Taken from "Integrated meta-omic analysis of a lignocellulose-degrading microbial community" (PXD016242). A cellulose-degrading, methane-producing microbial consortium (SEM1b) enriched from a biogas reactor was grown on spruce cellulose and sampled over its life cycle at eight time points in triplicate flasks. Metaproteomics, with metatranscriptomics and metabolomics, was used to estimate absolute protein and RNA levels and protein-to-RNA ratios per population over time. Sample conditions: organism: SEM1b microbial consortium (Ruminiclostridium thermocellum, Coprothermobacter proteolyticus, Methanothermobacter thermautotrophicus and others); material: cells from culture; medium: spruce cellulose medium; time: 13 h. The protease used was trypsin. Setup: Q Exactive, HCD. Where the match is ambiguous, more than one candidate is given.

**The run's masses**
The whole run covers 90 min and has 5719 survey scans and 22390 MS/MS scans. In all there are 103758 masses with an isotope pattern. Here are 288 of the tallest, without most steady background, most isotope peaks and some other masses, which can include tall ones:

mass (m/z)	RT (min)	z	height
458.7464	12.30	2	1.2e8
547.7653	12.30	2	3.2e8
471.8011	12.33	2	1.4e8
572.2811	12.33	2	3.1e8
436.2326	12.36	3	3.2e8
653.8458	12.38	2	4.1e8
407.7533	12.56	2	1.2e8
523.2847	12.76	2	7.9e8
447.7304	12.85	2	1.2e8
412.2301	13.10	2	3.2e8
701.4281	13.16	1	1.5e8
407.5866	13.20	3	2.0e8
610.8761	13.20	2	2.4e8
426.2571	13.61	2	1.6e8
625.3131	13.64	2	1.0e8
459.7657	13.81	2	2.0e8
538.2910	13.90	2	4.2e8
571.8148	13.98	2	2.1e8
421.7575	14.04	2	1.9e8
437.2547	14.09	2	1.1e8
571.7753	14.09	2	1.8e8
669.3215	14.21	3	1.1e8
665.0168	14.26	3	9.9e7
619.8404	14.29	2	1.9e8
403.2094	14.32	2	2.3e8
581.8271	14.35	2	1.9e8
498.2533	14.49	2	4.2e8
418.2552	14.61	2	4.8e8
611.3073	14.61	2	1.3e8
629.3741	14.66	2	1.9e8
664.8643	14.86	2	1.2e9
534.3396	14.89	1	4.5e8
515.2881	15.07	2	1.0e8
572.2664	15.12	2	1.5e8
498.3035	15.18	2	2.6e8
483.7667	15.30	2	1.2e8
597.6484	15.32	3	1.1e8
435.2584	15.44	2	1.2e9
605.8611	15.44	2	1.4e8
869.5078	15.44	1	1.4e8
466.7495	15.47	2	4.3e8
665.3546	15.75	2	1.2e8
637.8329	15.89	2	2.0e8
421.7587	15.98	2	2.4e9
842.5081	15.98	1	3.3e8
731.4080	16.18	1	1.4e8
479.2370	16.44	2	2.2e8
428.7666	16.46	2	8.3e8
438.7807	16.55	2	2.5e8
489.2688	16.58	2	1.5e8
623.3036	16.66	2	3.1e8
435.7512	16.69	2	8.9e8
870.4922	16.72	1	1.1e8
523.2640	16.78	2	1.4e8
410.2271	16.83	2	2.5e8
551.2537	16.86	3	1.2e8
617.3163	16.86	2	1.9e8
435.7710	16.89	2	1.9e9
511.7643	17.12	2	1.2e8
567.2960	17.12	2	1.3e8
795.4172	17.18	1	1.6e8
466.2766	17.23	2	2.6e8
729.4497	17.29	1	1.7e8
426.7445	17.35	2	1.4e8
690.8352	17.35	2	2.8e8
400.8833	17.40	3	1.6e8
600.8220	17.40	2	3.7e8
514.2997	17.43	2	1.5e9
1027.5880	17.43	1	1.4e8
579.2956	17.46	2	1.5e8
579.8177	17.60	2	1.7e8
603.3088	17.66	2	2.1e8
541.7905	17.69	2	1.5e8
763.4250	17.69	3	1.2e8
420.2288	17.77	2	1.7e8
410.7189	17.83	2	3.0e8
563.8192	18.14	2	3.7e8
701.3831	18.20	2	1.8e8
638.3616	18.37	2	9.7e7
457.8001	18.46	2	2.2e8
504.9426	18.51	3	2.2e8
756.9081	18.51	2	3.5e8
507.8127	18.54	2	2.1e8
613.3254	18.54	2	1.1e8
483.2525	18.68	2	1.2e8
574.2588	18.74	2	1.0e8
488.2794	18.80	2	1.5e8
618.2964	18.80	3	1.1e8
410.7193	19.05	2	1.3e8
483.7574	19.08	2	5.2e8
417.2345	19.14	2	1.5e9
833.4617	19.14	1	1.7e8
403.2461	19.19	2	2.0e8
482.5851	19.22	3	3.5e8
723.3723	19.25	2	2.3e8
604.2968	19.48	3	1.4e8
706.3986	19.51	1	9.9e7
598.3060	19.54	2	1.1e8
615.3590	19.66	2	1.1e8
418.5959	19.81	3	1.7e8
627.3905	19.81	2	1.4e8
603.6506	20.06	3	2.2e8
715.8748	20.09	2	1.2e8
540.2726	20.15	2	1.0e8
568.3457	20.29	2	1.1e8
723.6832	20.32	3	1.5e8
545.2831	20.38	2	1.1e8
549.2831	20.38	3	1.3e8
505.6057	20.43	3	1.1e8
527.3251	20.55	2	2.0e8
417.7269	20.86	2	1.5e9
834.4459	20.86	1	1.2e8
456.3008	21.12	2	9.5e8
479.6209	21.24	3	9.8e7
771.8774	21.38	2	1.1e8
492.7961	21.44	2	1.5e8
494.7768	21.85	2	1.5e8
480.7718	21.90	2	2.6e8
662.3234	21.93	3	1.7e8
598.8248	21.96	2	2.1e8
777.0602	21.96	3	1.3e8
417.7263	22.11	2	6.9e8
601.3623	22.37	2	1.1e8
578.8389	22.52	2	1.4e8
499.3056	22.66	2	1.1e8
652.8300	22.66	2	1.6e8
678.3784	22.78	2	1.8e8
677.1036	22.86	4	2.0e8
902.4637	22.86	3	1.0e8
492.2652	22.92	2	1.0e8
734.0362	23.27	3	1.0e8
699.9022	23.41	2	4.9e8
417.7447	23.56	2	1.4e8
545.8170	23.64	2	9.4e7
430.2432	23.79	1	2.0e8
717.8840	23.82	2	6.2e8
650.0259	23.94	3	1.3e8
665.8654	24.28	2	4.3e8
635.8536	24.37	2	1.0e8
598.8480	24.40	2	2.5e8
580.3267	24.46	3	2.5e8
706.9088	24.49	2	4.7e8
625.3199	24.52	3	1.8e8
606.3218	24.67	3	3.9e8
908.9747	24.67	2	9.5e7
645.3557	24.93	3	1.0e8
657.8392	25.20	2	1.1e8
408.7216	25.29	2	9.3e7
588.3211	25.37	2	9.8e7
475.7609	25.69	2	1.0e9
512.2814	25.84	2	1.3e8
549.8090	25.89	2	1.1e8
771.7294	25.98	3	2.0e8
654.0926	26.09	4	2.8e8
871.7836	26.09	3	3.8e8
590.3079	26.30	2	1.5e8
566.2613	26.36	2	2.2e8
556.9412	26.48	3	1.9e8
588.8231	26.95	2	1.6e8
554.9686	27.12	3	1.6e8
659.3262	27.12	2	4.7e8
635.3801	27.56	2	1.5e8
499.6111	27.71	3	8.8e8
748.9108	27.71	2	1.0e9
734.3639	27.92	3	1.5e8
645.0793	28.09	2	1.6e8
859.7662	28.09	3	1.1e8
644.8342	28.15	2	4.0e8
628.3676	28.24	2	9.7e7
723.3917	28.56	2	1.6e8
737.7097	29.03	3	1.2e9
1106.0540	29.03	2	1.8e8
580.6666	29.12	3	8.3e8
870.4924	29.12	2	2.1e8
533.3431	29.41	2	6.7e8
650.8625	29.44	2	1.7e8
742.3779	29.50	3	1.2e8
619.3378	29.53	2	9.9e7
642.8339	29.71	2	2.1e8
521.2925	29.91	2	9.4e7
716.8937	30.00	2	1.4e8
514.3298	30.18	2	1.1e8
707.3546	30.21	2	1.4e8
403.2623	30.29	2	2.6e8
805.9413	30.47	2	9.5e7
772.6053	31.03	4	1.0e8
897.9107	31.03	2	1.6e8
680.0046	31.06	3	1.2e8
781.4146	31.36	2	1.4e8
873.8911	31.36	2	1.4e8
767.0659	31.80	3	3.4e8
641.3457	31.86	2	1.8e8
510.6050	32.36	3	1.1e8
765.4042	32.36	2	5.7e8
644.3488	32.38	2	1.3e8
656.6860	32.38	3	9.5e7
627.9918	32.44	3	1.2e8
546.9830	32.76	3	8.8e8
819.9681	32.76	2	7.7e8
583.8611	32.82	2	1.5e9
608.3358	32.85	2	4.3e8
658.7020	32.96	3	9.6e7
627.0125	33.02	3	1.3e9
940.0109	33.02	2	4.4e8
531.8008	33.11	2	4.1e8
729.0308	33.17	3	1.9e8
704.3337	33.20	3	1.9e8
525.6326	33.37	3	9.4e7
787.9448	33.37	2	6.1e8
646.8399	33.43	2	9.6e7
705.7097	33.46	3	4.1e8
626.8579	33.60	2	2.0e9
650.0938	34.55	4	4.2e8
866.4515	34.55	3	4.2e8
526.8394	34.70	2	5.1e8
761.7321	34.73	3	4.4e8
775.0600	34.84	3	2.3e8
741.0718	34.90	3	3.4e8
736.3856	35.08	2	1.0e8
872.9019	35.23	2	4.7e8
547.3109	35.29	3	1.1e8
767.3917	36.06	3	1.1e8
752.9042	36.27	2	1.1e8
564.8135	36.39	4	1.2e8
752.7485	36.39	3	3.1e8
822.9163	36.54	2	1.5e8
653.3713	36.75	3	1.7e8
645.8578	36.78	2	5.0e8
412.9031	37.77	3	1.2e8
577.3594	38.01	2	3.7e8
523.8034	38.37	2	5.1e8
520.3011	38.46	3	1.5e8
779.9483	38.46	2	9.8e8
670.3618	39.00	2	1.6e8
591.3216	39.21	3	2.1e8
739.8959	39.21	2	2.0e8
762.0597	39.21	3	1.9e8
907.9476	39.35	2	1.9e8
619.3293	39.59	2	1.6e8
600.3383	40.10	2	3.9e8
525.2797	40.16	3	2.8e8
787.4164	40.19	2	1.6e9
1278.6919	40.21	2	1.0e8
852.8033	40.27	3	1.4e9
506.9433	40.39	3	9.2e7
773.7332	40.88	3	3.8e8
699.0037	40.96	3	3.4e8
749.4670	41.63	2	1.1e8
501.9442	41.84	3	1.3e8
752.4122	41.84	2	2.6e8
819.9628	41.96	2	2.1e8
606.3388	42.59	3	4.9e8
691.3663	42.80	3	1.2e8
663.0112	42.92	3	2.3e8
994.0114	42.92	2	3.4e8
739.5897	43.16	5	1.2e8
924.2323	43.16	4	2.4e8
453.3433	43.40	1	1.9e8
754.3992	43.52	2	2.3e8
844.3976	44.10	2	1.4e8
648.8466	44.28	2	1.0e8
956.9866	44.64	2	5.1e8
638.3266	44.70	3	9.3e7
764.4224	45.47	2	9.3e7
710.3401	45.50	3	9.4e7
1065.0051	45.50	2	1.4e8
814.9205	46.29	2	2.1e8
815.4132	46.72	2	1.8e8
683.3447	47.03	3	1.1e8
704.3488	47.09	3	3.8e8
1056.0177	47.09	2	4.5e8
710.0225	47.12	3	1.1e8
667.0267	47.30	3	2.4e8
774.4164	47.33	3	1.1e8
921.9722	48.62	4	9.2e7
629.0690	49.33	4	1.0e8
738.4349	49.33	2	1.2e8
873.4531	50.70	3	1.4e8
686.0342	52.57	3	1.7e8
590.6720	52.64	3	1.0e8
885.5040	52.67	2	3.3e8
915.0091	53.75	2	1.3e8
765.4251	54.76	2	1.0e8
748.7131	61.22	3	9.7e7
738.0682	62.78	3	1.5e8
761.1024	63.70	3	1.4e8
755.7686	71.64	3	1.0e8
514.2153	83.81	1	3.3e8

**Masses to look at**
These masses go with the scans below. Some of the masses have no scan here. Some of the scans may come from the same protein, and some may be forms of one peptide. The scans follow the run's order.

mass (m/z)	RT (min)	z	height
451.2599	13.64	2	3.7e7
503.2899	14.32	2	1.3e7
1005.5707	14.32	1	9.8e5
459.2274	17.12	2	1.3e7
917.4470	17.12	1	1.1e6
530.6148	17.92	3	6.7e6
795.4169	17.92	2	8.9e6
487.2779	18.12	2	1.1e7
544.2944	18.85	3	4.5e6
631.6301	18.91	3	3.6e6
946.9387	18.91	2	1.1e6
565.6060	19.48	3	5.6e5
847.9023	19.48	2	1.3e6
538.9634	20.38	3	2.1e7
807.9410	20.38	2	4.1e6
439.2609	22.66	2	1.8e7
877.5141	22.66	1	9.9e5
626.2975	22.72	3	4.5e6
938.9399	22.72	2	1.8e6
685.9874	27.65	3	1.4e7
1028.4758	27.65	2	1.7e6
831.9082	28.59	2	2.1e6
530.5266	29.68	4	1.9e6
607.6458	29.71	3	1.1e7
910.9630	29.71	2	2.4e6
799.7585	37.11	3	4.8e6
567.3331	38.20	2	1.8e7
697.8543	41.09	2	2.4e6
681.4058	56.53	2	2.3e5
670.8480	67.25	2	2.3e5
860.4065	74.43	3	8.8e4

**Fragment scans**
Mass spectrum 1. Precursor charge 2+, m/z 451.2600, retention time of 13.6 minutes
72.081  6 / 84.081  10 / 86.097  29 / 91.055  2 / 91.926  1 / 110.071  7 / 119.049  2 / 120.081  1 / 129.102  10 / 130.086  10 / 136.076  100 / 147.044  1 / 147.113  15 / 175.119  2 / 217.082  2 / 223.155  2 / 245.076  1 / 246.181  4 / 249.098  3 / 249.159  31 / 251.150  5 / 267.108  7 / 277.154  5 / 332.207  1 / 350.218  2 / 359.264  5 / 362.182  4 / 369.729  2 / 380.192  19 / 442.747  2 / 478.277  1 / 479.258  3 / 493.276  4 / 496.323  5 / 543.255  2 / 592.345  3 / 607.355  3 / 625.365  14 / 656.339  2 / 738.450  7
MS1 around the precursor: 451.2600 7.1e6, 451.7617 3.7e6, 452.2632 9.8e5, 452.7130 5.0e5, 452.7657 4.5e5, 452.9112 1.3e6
Likeliest peptide: ELGGWLVK [low]
Explained peaks: 147.113 (y1); 246.181 (y2); 359.264 (y3); 543.255 (b5); 656.339 (b6); 129.102 (y1-H2O); 130.086 (y1-NH3); 442.747 (p-NH3^2+); 72.081 (imm. V); 84.081 (imm. K-NH3); 86.097 (imm. L/I)

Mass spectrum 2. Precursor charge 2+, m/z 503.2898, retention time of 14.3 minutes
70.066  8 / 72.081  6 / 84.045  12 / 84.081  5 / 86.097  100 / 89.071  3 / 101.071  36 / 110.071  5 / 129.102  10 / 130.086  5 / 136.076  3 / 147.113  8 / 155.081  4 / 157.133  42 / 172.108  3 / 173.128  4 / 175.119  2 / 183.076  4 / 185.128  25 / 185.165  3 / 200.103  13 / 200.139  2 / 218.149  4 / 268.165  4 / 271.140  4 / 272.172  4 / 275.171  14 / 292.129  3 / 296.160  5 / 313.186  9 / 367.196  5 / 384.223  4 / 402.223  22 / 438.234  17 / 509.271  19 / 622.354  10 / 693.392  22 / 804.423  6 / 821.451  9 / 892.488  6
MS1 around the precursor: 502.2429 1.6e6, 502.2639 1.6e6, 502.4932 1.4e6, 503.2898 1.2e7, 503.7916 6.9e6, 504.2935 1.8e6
Likeliest peptide: LAQAIAYGAK [very high]
Explained peaks: 147.113 (y1); 218.149 (y2); 275.171 (y3); 438.234 (y4); 509.271 (y5); 622.354 (y6); 693.392 (y7); 821.451 (y8); 892.488 (y9); 185.128 (b2); 313.186 (b3); 384.223 (b4); 129.102 (y1-H2O); 130.086 (y1-NH3); 200.139 (y2-H2O); 804.423 (y8-NH3); 296.160 (b3-NH3); 367.196 (b4-NH3); 157.133 (a2); 172.108 (internal AQ-CO); 200.103 (internal AQ); 271.140 (internal AQA); 292.129 (internal AYG); 84.045 (imm. Q-NH3); 84.081 (imm. K-NH3); 86.097 (imm. L/I); 101.071 (imm. Q); 136.076 (imm. Y)

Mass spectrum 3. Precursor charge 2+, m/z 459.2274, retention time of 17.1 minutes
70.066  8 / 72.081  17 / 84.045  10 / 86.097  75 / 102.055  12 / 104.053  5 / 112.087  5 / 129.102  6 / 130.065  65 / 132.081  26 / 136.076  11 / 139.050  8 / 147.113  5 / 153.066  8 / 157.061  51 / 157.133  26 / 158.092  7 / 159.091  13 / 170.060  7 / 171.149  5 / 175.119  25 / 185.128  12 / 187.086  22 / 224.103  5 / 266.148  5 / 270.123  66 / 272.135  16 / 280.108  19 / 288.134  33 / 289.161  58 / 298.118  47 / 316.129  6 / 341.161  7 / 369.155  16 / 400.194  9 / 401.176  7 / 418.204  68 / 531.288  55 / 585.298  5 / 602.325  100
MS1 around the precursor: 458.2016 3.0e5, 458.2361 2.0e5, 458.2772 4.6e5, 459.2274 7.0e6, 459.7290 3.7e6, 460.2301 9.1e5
Likeliest peptide: EWALENR [very high]
Explained peaks: 175.119 (y1); 289.161 (y2); 418.204 (y3); 531.288 (y4); 266.148 (y4^2+); 602.325 (y5); 316.129 (b2); 158.092 (y1-NH3); 272.135 (y2-NH3); 400.194 (y3-H2O); 401.176 (y3-NH3); 585.298 (y5-NH3); 298.118 (b2-H2O); 369.155 (b3-H2O); 102.055 (a1); 288.134 (a2); 157.133 (internal AL-CO); 185.128 (internal AL); 84.045 (imm. E-H2O); 86.097 (imm. L/I); 112.087 (imm. R-NH3); 159.091 (imm. W)

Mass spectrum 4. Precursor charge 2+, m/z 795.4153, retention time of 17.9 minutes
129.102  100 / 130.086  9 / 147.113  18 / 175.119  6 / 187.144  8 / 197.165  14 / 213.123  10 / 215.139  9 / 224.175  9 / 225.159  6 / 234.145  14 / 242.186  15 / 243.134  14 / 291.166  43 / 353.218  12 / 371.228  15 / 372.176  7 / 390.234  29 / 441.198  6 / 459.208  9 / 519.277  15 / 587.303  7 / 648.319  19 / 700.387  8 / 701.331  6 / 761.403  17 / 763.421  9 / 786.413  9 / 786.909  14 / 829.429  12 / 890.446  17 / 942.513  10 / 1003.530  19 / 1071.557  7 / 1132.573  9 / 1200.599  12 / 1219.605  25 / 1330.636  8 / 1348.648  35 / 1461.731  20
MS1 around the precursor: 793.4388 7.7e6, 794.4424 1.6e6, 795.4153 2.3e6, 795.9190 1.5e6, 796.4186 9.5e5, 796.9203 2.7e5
Likeliest peptide: KLESELEIEEVGSK [very high]
Explained peaks: 147.113 (y1); 234.145 (y2); 291.166 (y3); 390.234 (y4); 519.277 (y5); 648.319 (y6); 761.403 (y7); 890.446 (y8); 1003.530 (y9); 1132.573 (y10); 1219.605 (y11); 1348.648 (y12); 1461.731 (y13); 242.186 (b2); 371.228 (b3); 587.303 (b5); 700.387 (b6); 829.429 (b7); 942.513 (b8); 1071.557 (b9); 1200.599 (b10); 129.102 (y1-H2O); 130.086 (y1-NH3); 1330.636 (y12-H2O); 224.175 (b2-H2O); 225.159 (b2-NH3); 353.218 (b3-H2O); 786.413 (p-H2O^2+); 786.909 (p-NH3^2+); 215.139 (internal LE-CO); 243.134 (internal LE); 372.176 (internal ELE); 459.208 (internal LESE)

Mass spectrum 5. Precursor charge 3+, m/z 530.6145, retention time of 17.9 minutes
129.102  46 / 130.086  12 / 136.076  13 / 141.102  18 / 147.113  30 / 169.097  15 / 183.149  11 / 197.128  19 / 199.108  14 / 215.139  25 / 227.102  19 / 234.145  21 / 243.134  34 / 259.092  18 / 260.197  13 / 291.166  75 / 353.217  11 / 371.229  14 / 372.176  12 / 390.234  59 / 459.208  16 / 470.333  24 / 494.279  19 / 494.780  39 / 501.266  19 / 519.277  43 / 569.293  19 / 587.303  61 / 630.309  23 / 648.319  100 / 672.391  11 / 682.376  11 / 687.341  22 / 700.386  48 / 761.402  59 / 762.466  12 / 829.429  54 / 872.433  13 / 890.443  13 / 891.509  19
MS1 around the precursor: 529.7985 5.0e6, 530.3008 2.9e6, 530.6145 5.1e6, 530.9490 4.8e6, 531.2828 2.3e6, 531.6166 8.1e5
The same neutral mass as scan 4, at another charge and at about the same time. Recurring here: scan 4's y1, y2, y3, y4, y5, y6, y7 and y8.
Likeliest peptide: KLESELEIEEVGSK [very high]
Explained peaks: 147.113 (y1); 234.145 (y2); 291.166 (y3); 390.234 (y4); 519.277 (y5); 648.319 (y6); 761.402 (y7); 890.443 (y8); 371.229 (b3); 587.303 (b5); 700.386 (b6); 829.429 (b7); 129.102 (y1-H2O); 130.086 (y1-NH3); 501.266 (y5-H2O); 630.309 (y6-H2O); 872.433 (y8-H2O); 353.217 (b3-H2O); 569.293 (b5-H2O); 682.376 (b6-H2O); 672.391 (a6); 215.139 (internal LE-CO); 243.134 (internal LE); 259.092 (internal EE); 372.176 (internal ELE); 459.208 (internal LESE)

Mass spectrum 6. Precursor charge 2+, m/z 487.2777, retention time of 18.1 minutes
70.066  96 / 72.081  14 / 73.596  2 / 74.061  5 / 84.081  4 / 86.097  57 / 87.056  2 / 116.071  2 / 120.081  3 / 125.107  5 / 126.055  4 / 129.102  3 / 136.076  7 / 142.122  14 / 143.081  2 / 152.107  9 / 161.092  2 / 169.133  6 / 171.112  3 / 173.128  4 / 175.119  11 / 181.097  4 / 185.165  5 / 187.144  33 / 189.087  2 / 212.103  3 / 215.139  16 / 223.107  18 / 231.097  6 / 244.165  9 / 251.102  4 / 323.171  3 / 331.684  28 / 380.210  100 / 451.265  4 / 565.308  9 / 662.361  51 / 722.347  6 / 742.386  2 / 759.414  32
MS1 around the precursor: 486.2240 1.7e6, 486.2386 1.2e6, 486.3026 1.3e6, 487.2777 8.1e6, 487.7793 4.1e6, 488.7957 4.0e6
Likeliest peptide: LTPPNYLR [very high]
Explained peaks: 175.119 (y1); 451.265 (y3); 565.308 (y4); 662.361 (y5); 331.684 (y5^2+); 759.414 (y6); 380.210 (y6^2+); 215.139 (b2); 323.171 (y5-NH3^2+); 742.386 (y6-NH3); 187.144 (a2); 212.103 (internal PN); 70.066 (imm. P); 74.061 (imm. T); 86.097 (imm. L/I); 87.056 (imm. N); 136.076 (imm. Y)

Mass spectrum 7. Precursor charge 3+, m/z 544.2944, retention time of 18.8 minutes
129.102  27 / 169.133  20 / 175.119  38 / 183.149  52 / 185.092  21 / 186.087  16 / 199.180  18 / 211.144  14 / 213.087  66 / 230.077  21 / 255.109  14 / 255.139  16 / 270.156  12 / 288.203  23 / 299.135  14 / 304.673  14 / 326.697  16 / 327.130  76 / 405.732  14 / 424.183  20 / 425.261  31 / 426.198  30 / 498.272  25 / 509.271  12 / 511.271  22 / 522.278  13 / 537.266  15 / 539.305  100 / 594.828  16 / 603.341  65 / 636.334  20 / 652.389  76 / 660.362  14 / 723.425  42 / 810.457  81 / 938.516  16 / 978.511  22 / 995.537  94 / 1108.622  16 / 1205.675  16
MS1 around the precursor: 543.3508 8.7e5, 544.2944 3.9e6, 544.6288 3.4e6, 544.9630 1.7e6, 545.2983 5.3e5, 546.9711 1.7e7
Likeliest peptide: unknown

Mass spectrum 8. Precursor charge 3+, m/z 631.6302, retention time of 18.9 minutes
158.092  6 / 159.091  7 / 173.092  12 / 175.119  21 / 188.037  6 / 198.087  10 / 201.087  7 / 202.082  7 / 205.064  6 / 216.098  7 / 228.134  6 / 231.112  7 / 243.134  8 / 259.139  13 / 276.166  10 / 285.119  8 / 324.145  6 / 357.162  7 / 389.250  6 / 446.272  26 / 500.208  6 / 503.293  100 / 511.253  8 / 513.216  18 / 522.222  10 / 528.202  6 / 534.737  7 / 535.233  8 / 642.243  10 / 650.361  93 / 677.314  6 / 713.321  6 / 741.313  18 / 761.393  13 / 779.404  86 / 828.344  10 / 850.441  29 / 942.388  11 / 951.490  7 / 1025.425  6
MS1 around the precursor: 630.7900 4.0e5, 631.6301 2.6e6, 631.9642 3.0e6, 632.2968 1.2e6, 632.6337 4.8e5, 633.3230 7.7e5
Likeliest peptide: GM(+15.99)WHNVSNTAEFGGLTR [very high]
Explained peaks: 175.119 (y1); 276.166 (y2); 389.250 (y3); 446.272 (y4); 503.293 (y5); 650.361 (y6); 779.404 (y7); 850.441 (y8); 951.490 (y9); 205.064 (b2); 528.202 (b4); 642.243 (b5); 741.313 (b6); 828.344 (b7); 942.388 (b8); 522.222 (b9^2+); 158.092 (y1-NH3); 259.139 (y2-NH3); 761.393 (y7-H2O); 677.314 (b6-CH4SO); 1025.425 (b9-H2O); 513.216 (b9-H2O^2+); 500.208 (a4); 713.321 (a6); 173.092 (internal TA); 198.087 (internal NT-H2O); 201.087 (internal AE); 202.082 (internal SN); 216.098 (internal NT); 228.134 (internal GGL); 324.145 (internal WH); 159.091 (imm. W)

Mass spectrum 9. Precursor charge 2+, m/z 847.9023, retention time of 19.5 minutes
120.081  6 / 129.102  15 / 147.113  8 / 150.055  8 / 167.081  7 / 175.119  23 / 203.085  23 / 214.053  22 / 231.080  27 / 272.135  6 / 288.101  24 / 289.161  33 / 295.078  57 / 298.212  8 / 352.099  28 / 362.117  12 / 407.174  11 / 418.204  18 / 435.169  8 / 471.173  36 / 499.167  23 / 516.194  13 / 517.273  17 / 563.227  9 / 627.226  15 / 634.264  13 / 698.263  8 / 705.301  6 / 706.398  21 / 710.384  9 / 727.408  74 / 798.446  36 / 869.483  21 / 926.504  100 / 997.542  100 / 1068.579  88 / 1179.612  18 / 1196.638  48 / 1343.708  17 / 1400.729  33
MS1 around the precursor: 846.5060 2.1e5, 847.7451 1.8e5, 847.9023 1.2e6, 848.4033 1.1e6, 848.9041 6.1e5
Likeliest peptide: M(+15.99)M(+15.99)GFQAAGAAPIVENR [very high]
Explained peaks: 175.119 (y1); 289.161 (y2); 418.204 (y3); 517.273 (y4); 727.408 (y6); 798.446 (y7); 869.483 (y8); 926.504 (y9); 997.542 (y10); 1068.579 (y11); 1196.638 (y12); 1343.708 (y13); 1400.729 (y14); 295.078 (b2); 352.099 (b3); 499.167 (b4); 627.226 (b5); 698.263 (b6); 272.135 (y2-NH3); 710.384 (y6-NH3); 1179.612 (y12-NH3); 231.080 (b2-CH4SO); 288.101 (b3-CH4SO); 435.169 (b4-CH4SO); 563.227 (b5-CH4SO); 634.264 (b6-CH4SO); 705.301 (b7-CH4SO); 471.173 (a4); 120.081 (imm. F)

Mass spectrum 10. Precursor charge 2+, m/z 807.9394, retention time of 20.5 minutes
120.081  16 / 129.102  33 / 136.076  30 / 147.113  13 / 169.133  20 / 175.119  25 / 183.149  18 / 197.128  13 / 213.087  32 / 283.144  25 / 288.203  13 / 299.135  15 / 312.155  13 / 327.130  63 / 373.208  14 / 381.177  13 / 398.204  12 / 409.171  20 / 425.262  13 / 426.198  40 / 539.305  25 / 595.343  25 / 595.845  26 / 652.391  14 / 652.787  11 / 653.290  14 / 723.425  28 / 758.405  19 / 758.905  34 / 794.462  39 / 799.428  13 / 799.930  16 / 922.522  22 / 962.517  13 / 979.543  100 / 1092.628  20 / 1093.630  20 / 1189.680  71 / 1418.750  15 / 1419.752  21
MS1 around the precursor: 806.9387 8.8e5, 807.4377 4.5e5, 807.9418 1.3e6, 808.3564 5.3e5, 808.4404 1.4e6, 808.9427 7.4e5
Likeliest peptide: VPDNPIGQAAINHLR [very high]
Explained peaks: 175.119 (y1); 288.203 (y2); 425.262 (y3); 539.305 (y4); 652.391 (y5); 723.425 (y6); 794.462 (y7); 922.522 (y8); 979.543 (y9); 1092.628 (y10); 1189.680 (y11); 595.343 (y11^2+); 1418.750 (y13); 758.405 (y14^2+); 197.128 (b2); 312.155 (b3); 426.198 (b4); 962.517 (y9-NH3); 409.171 (b4-NH3); 169.133 (a2); 398.204 (a4); 799.428 (p-NH3^2+); 213.087 (internal PD); 327.130 (internal PDN); 595.845 (y11^2+ 13C); 758.905 (y14^2+ 13C); 799.930 (p-NH3^2+ 13C); 1093.630 (y10 13C); 1419.752 (y13 13C)

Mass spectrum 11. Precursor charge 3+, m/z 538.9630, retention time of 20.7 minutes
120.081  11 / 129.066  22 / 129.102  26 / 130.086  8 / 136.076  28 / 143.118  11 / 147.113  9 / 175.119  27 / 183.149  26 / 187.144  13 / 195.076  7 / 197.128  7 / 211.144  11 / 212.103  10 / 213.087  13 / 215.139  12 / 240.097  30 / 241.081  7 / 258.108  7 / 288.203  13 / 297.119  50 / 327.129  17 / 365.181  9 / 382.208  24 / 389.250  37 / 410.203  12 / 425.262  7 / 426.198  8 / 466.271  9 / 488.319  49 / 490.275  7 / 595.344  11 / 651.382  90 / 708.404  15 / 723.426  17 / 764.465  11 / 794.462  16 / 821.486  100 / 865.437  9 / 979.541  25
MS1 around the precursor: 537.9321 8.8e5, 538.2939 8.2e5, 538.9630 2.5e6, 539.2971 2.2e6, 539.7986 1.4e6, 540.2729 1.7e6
The same neutral mass as scan 10, in a different charge state and at about the same time. The peaks in common include that scan's b4, y1, y2, y3, y6, y7, y9 and y11^2+.
Likeliest peptide: VPDNPIGQAAINHLR [very high]
Explained peaks: 175.119 (y1); 288.203 (y2); 425.262 (y3); 723.426 (y6); 794.462 (y7); 979.541 (y9); 490.275 (y9^2+); 595.344 (y11^2+); 197.128 (b2); 426.198 (b4)
Probable co-eluting peptide: EQGLYVTIR (2+, m/z 539.80): 258.108 (b2); 389.250 (y3); 488.319 (y4); 651.382 (y5); 764.465 (y6); 821.486 (y7)

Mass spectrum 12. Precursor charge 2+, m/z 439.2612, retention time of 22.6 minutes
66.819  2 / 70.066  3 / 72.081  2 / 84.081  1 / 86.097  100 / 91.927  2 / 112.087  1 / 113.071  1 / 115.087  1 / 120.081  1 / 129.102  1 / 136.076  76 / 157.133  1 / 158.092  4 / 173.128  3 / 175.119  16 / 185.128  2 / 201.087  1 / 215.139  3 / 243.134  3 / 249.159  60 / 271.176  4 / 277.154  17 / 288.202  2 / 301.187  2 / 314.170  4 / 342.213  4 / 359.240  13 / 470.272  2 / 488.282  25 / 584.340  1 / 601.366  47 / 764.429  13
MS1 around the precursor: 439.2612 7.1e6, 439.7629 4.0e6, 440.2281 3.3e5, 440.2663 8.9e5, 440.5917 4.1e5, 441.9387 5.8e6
Likeliest peptide: LYIEALR [very high]
Explained peaks: 175.119 (y1); 288.202 (y2); 359.240 (y3); 488.282 (y4); 601.366 (y5); 301.187 (y5^2+); 764.429 (y6); 277.154 (b2); 158.092 (y1-NH3); 271.176 (y2-NH3); 342.213 (y3-NH3); 470.272 (y4-H2O); 584.340 (y5-NH3); 249.159 (a2); 157.133 (internal AL-CO); 185.128 (internal AL); 201.087 (internal EA); 215.139 (internal IE-CO); 243.134 (internal IE); 314.170 (internal IEA); 86.097 (imm. L/I); 112.087 (imm. R-NH3); 136.076 (imm. Y)

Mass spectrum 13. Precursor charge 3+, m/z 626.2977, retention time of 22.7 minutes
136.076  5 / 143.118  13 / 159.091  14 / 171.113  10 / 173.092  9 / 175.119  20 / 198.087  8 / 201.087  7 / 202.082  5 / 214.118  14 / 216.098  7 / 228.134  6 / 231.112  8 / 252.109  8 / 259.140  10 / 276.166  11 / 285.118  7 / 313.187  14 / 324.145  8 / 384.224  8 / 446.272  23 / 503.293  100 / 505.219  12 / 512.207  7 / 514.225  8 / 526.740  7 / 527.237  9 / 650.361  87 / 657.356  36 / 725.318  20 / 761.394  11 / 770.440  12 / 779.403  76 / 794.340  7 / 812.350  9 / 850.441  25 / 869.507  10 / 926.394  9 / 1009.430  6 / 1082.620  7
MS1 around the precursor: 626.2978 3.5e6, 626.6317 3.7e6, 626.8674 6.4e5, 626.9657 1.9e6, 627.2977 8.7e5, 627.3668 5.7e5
Relative to scan 8, the neutral mass is about 16.00 Da lighter. Shared peaks include scan 8's y1, y2, y4, y5, y6, y7 and y8. Moved by the same mass, divided by the ion's charge: scan 8's b4 to 512.207, b6 to 725.318, b7 to 812.350, b8 to 926.394, b9^2+ to 514.225.
Likeliest peptide: GMWHNVSNTAEFGGLTR [very high]
Explained peaks: 175.119 (y1); 276.166 (y2); 446.272 (y4); 503.293 (y5); 650.361 (y6); 779.403 (y7); 850.441 (y8); 512.207 (b4); 725.318 (b6); 812.350 (b7); 926.394 (b8); 514.225 (b9^2+); 259.140 (y2-NH3); 761.394 (y7-H2O); 794.340 (b7-H2O); 1009.430 (b9-H2O); 505.219 (b9-H2O^2+); 143.118 (internal GL-CO); 171.113 (internal GL); 173.092 (internal TA); 198.087 (internal NT-H2O); 201.087 (internal AE); 202.082 (internal SN); 214.118 (internal NV); 216.098 (internal NT); 228.134 (internal GGL); 252.109 (internal HN); 324.145 (internal WH); 159.091 (imm. W)

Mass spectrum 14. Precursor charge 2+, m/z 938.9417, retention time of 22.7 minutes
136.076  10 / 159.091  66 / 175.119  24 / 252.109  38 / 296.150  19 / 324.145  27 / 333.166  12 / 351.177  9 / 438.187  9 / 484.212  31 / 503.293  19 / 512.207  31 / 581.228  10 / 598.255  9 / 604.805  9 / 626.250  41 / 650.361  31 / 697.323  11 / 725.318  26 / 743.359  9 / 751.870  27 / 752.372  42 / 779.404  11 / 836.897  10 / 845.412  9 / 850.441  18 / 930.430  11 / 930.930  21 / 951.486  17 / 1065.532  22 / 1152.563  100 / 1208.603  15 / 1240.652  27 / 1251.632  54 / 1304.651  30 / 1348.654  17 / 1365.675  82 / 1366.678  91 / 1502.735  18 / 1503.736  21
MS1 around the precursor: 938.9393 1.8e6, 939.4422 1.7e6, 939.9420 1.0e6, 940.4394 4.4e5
The same neutral mass as scan 13, at another charge and at about the same time. The peaks in common include that scan's b4, b6, y1, y5, y6, y7 and y8.
Likeliest peptide: GMWHNVSNTAEFGGLTR [very high]
Explained peaks: 175.119 (y1); 503.293 (y5); 650.361 (y6); 779.404 (y7); 850.441 (y8); 951.486 (y9); 1065.532 (y10); 1152.563 (y11); 1251.632 (y12); 1365.675 (y13); 1502.735 (y14); 751.870 (y14^2+); 512.207 (b4); 626.250 (b5); 725.318 (b6); 1348.654 (y13-NH3); 743.359 (y14-NH3^2+); 484.212 (a4); 598.255 (a5); 697.323 (a6); 930.430 (p-NH3^2+); 252.109 (internal HN); 296.150 (internal WH-CO); 324.145 (internal WH); 351.177 (internal HNV); 438.187 (internal WHN); 159.091 (imm. W); 752.372 (y14^2+ 13C); 930.930 (p-NH3^2+ 13C); 1366.678 (y13 13C); 1503.736 (y14 13C)

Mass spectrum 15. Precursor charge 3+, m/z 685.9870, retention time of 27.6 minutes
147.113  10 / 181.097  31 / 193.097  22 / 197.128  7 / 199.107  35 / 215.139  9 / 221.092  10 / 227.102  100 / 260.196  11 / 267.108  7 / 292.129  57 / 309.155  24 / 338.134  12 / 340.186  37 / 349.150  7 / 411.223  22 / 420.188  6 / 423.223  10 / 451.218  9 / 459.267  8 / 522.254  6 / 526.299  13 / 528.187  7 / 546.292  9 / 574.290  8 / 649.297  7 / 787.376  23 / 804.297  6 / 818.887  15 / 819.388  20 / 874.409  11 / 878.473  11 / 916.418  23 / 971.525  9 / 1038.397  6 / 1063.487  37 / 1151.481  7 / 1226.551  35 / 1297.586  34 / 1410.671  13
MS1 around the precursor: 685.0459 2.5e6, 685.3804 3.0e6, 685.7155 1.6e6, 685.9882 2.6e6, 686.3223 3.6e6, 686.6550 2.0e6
Likeliest peptide: AGYQPEIAYFETC(+57.02)HELK [very high]
Explained peaks: 147.113 (y1); 260.196 (y2); 526.299 (y4); 787.376 (y6); 916.418 (y7); 1063.487 (y8); 1226.551 (y9); 1297.586 (y10); 649.297 (y10^2+); 1410.671 (y11); 818.887 (y13^2+); 292.129 (b3); 420.188 (b4); 874.409 (y14-NH3^2+); 193.097 (internal GY-CO); 199.107 (internal PE-CO); 221.092 (internal GY); 227.102 (internal PE); 267.108 (internal HE); 340.186 (internal PEI); 349.150 (internal GYQ); 411.223 (internal PEIA); 528.187 (internal ETC(+57.02)H); 574.290 (internal PEIAY); 819.388 (y13^2+ 13C)

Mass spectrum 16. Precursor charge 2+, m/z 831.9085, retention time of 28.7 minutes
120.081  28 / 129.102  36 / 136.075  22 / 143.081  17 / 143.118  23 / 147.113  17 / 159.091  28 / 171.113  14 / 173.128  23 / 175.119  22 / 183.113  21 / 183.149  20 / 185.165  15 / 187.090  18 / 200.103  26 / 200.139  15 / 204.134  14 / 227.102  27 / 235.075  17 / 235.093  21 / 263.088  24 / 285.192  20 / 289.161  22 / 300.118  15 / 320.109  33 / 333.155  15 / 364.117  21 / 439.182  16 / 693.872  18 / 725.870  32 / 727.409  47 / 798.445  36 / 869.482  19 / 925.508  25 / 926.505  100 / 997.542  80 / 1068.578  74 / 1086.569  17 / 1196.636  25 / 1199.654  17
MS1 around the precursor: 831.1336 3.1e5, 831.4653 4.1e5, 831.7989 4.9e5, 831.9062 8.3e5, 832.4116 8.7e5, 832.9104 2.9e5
Against scan 9, this peptide measures about 31.99 Da lighter. Shared peaks include that scan's y2, y6, y7, y8, y9, y10, y11 and y12. Moved by the same mass: that scan's b2 to 263.088, b3 to 320.109.
Likeliest peptide: MMGFQAAGAAPIVENR [very high]
Explained peaks: 175.119 (y1); 289.161 (y2); 727.409 (y6); 798.445 (y7); 869.482 (y8); 926.505 (y9); 997.542 (y10); 1068.578 (y11); 1196.636 (y12); 263.088 (b2); 320.109 (b3); 235.093 (a2); 143.081 (internal AA); 200.103 (internal QA); 333.155 (internal GFQ); 120.081 (imm. F)

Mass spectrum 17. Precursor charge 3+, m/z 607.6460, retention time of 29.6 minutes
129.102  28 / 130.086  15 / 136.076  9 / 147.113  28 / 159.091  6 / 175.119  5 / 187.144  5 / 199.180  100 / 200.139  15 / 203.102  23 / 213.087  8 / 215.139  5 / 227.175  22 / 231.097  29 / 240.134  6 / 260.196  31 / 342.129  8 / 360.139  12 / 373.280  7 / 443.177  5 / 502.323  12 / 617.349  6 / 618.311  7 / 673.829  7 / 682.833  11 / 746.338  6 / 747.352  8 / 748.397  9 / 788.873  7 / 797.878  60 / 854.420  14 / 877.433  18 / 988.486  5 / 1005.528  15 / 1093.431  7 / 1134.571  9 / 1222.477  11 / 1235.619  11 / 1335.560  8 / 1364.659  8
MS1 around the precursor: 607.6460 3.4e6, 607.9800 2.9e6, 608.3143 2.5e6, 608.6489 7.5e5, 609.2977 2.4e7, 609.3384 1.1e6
Likeliest peptide: IITEETEKEMDEILK [very high]
Explained peaks: 147.113 (y1); 260.196 (y2); 373.280 (y3); 187.144 (y3^2+); 502.323 (y4); 617.349 (y5); 748.397 (y6); 877.433 (y7); 1005.528 (y8); 1134.571 (y9); 1235.619 (y10); 618.311 (y10^2+); 1364.659 (y11); 682.833 (y11^2+); 747.352 (y12^2+); 797.878 (y13^2+); 854.420 (y14^2+); 227.175 (b2); 129.102 (y1-H2O); 130.086 (y1-NH3); 673.829 (y11-H2O^2+); 788.873 (y13-H2O^2+); 199.180 (a2); 203.102 (internal TE-CO); 213.087 (internal TE-H2O); 215.139 (internal IT); 231.097 (internal TE); 342.129 (internal TEE-H2O); 360.139 (internal TEE)

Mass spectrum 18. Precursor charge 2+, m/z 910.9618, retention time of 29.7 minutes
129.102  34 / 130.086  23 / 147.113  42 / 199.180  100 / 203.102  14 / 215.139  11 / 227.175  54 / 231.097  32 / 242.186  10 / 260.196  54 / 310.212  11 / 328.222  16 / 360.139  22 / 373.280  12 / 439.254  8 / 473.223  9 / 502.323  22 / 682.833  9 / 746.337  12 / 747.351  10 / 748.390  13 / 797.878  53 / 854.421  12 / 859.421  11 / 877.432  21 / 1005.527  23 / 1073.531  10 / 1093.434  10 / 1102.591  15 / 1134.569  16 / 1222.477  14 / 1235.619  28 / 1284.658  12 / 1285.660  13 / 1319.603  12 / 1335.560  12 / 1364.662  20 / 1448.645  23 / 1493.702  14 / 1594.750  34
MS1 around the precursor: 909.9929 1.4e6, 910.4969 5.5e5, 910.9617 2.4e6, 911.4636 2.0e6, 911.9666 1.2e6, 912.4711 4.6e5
Same neutral mass as scan 17, in a different charge state and at about the same time. Recurring here: that scan's y8, y9, y10, y11, y11^2+, y12^2+, y13^2+ and y14^2+.
Likeliest peptide: IITEETEKEMDEILK [very high]
Explained peaks: 147.113 (y1); 260.196 (y2); 373.280 (y3); 502.323 (y4); 748.390 (y6); 877.432 (y7); 1005.527 (y8); 1134.569 (y9); 1235.619 (y10); 1364.662 (y11); 682.833 (y11^2+); 1493.702 (y12); 747.351 (y12^2+); 1594.750 (y13); 797.878 (y13^2+); 854.421 (y14^2+); 227.175 (b2); 328.222 (b3); 1073.531 (b9); 1319.603 (b11); 1448.645 (b12); 129.102 (y1-H2O); 130.086 (y1-NH3); 242.186 (y2-H2O); 859.421 (y7-H2O); 310.212 (b3-H2O); 439.254 (b4-H2O); 199.180 (a2); 203.102 (internal TE-CO); 215.139 (internal IT); 231.097 (internal TE); 360.139 (internal TEE); 473.223 (internal ITEE)

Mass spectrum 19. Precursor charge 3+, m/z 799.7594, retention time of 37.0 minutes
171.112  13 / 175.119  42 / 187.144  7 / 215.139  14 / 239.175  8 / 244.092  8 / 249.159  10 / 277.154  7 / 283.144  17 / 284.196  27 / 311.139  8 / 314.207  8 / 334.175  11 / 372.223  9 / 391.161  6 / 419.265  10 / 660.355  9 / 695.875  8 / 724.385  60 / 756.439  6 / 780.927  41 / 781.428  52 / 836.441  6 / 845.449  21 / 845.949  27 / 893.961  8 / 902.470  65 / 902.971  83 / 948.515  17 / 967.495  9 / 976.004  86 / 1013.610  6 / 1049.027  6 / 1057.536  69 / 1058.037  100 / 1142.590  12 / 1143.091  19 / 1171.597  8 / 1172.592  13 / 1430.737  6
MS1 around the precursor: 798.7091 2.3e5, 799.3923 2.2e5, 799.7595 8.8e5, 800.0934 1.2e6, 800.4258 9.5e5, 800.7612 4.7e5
Likeliest peptide: LGIYFNEIGASQRPSLVVYDR [very high]
Explained peaks: 175.119 (y1); 948.515 (y8); 660.355 (y11^2+); 695.875 (y12^2+); 724.385 (y13^2+); 780.927 (y14^2+); 845.449 (y15^2+); 902.470 (y16^2+); 976.004 (y17^2+); 1057.536 (y18^2+); 1142.590 (y20^2+); 171.112 (b2); 284.196 (b3); 1430.737 (y13-NH3); 836.441 (y15-H2O^2+); 893.961 (y16-NH3^2+); 967.495 (y17-NH3^2+); 1049.027 (y18-NH3^2+); 244.092 (internal NE); 249.159 (internal IY-CO); 277.154 (internal IY); 283.144 (internal YF-CO); 311.139 (internal YF); 334.175 (internal GIY); 391.161 (internal FNE); 781.428 (y14^2+ 13C); 845.949 (y15^2+ 13C); 902.971 (y16^2+ 13C); 1058.037 (y18^2+ 13C); 1143.091 (y20^2+ 13C)

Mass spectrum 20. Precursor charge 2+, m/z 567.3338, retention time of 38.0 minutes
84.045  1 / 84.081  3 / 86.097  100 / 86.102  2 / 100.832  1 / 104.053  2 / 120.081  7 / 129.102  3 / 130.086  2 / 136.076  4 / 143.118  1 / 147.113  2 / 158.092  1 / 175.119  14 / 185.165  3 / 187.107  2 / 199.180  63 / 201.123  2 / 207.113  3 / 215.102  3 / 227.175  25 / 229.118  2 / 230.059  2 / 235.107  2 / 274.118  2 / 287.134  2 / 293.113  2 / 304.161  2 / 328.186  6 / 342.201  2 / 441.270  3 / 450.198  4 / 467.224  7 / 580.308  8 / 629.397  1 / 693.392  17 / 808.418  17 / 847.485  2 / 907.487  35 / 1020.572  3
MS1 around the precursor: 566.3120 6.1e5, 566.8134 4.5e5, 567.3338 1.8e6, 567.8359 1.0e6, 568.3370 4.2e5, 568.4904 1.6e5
Likeliest peptide: LIVDLIYER [very high]
Explained peaks: 175.119 (y1); 304.161 (y2); 467.224 (y3); 580.308 (y4); 693.392 (y5); 808.418 (y6); 907.487 (y7); 1020.572 (y8); 227.175 (b2); 441.270 (b4); 158.092 (y1-NH3); 287.134 (y2-NH3); 450.198 (y3-NH3); 199.180 (a2); 187.107 (internal VD-CO); 201.123 (internal DL-CO); 215.102 (internal VD); 229.118 (internal DL); 293.113 (internal YE); 328.186 (internal IVD); 342.201 (internal DLI); 84.045 (imm. E-H2O); 86.097 (imm. L/I); 136.076 (imm. Y)

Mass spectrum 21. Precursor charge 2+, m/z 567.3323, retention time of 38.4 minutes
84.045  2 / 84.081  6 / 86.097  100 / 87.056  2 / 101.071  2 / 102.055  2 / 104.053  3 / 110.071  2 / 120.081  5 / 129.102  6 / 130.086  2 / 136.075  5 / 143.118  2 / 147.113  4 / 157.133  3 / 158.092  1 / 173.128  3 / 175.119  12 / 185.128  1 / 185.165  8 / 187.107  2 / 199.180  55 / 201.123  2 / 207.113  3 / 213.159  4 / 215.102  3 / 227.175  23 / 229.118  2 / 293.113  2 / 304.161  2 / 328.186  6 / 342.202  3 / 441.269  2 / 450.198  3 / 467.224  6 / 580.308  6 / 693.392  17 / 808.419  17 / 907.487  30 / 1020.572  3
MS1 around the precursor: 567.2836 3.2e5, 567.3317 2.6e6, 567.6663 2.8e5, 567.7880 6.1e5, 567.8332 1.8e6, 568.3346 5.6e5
Same precursor as scan 20 and at about the same time. Shared peaks include scan 20's y1, y2, y3, y4, y5, y6, y7 and y8.
Likeliest peptide: LIVDLIYER [very high]
Explained peaks: 175.119 (y1); 304.161 (y2); 467.224 (y3); 580.308 (y4); 693.392 (y5); 808.419 (y6); 907.487 (y7); 1020.572 (y8); 227.175 (b2); 441.269 (b4); 158.092 (y1-NH3); 450.198 (y3-NH3); 199.180 (a2); 185.165 (internal IV-CO); 187.107 (internal VD-CO); 201.123 (internal DL-CO); 213.159 (internal IV); 215.102 (internal VD); 229.118 (internal DL); 293.113 (internal YE); 328.186 (internal IVD); 342.202 (internal DLI); 84.045 (imm. E-H2O); 86.097 (imm. L/I); 102.055 (imm. E); 136.075 (imm. Y)

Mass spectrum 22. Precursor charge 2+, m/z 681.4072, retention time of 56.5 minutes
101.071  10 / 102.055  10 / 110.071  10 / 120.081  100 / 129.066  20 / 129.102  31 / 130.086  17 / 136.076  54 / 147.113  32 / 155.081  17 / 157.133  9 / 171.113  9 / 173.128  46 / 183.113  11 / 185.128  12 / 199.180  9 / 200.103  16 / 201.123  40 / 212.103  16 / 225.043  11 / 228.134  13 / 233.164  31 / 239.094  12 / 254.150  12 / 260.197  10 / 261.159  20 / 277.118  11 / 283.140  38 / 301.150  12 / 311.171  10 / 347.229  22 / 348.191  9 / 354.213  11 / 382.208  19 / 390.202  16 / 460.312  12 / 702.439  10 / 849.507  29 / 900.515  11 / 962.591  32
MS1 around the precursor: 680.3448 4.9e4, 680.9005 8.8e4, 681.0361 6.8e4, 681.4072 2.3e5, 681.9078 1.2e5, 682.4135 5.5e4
Likeliest peptide: AGATVLFEILSLK [very high]
Explained peaks: 147.113 (y1); 260.197 (y2); 347.229 (y3); 460.312 (y4); 702.439 (y6); 849.507 (y7); 962.591 (y8); 129.066 (b2); 200.103 (b3); 301.150 (b4); 129.102 (y1-H2O); 130.086 (y1-NH3); 283.140 (b4-H2O); 382.208 (b5-H2O); 101.071 (a2); 173.128 (internal TV-CO); 183.113 (internal TV-H2O); 201.123 (internal TV); 233.164 (internal LF-CO); 261.159 (internal LF); 277.118 (internal FE); 390.202 (internal LFE); 102.055 (imm. E); 120.081 (imm. F)

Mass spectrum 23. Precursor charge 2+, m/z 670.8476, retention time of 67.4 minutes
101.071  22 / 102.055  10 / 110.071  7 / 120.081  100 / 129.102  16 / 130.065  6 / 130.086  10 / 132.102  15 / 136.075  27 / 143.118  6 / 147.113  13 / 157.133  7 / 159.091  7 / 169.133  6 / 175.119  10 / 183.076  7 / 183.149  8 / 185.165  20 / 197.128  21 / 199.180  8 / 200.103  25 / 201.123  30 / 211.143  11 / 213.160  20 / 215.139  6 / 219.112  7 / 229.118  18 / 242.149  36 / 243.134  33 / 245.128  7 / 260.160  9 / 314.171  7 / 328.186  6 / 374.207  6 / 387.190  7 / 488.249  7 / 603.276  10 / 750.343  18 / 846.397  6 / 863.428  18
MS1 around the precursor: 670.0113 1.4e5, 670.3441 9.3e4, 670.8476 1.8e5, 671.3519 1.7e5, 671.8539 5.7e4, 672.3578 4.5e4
Likeliest peptide: no peptide assigned

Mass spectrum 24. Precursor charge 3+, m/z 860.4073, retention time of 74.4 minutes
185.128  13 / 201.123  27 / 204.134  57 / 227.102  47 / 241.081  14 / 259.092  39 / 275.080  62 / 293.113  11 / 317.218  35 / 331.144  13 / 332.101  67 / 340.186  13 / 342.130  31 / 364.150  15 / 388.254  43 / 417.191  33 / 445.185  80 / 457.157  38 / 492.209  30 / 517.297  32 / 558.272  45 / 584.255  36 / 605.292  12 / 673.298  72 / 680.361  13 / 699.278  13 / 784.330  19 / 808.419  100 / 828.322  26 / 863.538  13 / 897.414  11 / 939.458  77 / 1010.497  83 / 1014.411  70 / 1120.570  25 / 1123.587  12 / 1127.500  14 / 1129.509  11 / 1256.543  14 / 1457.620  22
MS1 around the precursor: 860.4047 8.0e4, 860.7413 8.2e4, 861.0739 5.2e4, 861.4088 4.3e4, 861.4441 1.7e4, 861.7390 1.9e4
Likeliest peptide: NC(+57.02)GIIDPEDIEEAIAMGAYEALGK [very high]
Explained peaks: 204.134 (y2); 317.218 (y3); 388.254 (y4); 517.297 (y5); 680.361 (y6); 808.419 (y8); 939.458 (y9); 1010.497 (y10); 1123.587 (y11); 275.080 (b2); 332.101 (b3); 445.185 (b4); 558.272 (b5); 673.298 (b6); 1014.411 (b9); 1127.500 (b10); 1256.543 (b11); 417.191 (a4); 185.128 (internal AI); 227.102 (internal PE); 241.081 (internal EE-H2O); 259.092 (internal EE); 293.113 (internal YE); 331.144 (internal C(+57.02)GI); 342.130 (internal DPE); 364.150 (internal AYE); 457.157 (internal DPED); 584.255 (internal PEDIE)

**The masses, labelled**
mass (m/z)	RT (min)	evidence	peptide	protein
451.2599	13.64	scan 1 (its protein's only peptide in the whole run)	ELGGWLVK (uncertain)	Pyruvate dehydrogenase E1 component subunit alpha (A0A1H3DIE8), if the peptide is right (rests on one peptide)
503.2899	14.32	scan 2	LAQAIAYGAK	thrC
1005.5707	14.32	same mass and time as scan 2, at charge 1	LAQAIAYGAK	thrC
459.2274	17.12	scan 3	EWALENR	ilvC
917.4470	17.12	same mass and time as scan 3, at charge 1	EWALENR	ilvC
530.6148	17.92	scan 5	KLESELEIEEVGSK	ilvC
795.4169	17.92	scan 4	KLESELEIEEVGSK	ilvC
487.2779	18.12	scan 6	LTPPNYLR	PfkB domain protein (F4LXN6)
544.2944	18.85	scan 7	unassigned	-
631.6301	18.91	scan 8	GM(+15.99)WHNVSNTAEFGGLTR	ilvC
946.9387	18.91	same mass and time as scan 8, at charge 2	GM(+15.99)WHNVSNTAEFGGLTR	ilvC
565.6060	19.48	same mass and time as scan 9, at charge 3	M(+15.99)M(+15.99)GFQAAGAAPIVENR	thrC
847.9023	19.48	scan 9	M(+15.99)M(+15.99)GFQAAGAAPIVENR	thrC
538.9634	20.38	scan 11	VPDNPIGQAAINHLR	PfkB domain protein (F4LXN6)
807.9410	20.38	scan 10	VPDNPIGQAAINHLR	PfkB domain protein (F4LXN6)
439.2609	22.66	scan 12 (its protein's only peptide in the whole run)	LYIEALR	bkdAB (rests on one peptide)
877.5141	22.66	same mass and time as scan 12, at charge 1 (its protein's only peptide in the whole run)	LYIEALR	bkdAB (rests on one peptide)
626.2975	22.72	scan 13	GMWHNVSNTAEFGGLTR	ilvC
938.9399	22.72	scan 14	GMWHNVSNTAEFGGLTR	ilvC
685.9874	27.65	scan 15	AGYQPEIAYFETC(+57.02)HELK	ilvC
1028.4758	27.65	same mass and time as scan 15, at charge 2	AGYQPEIAYFETC(+57.02)HELK	ilvC
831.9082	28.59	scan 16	MMGFQAAGAAPIVENR	thrC
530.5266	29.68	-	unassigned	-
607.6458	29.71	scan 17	IITEETEKEMDEILK	ilvC
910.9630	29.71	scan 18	IITEETEKEMDEILK	ilvC
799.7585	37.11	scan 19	LGIYFNEIGASQRPSLVVYDR	PfkB domain protein (F4LXN6)
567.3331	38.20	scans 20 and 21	LIVDLIYER	ilvC
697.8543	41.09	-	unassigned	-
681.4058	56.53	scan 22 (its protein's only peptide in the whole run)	AGATVLFEILSLK	murG (rests on one peptide)
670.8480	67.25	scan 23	unassigned	-
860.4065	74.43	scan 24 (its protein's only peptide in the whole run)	NC(+57.02)GIIDPEDIEEAIAMGAYEALGK	nuoF (rests on one peptide)

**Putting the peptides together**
- Scans 2, 9 and 16: 2 peptides of Threonine synthase (thrC, F4LVW5, Tepidanaerobacter acetatoxydans). These scans cover residues 119-128 and 216-231 of its 353 residues.
- Scans 3, 4, 5, 8, 13, 14, 15, 17, 18, 20 and 21: 6 peptides of Ketol-acid reductoisomerase (NADP(+)) (ilvC, O27491, Methanothermobacter thermautotrophicus). These scans cover residues 216-241, 245-261, 265-279, 289-295 and 306-319 of its 328 residues.
- Scans 6, 10, 11 and 19: 3 peptides of PfkB domain protein (TEPIRE1_1976, F4LXN6, Tepidanaerobacter acetatoxydans). These scans cover residues 15-22, 57-71 and 87-107 of its 341 residues.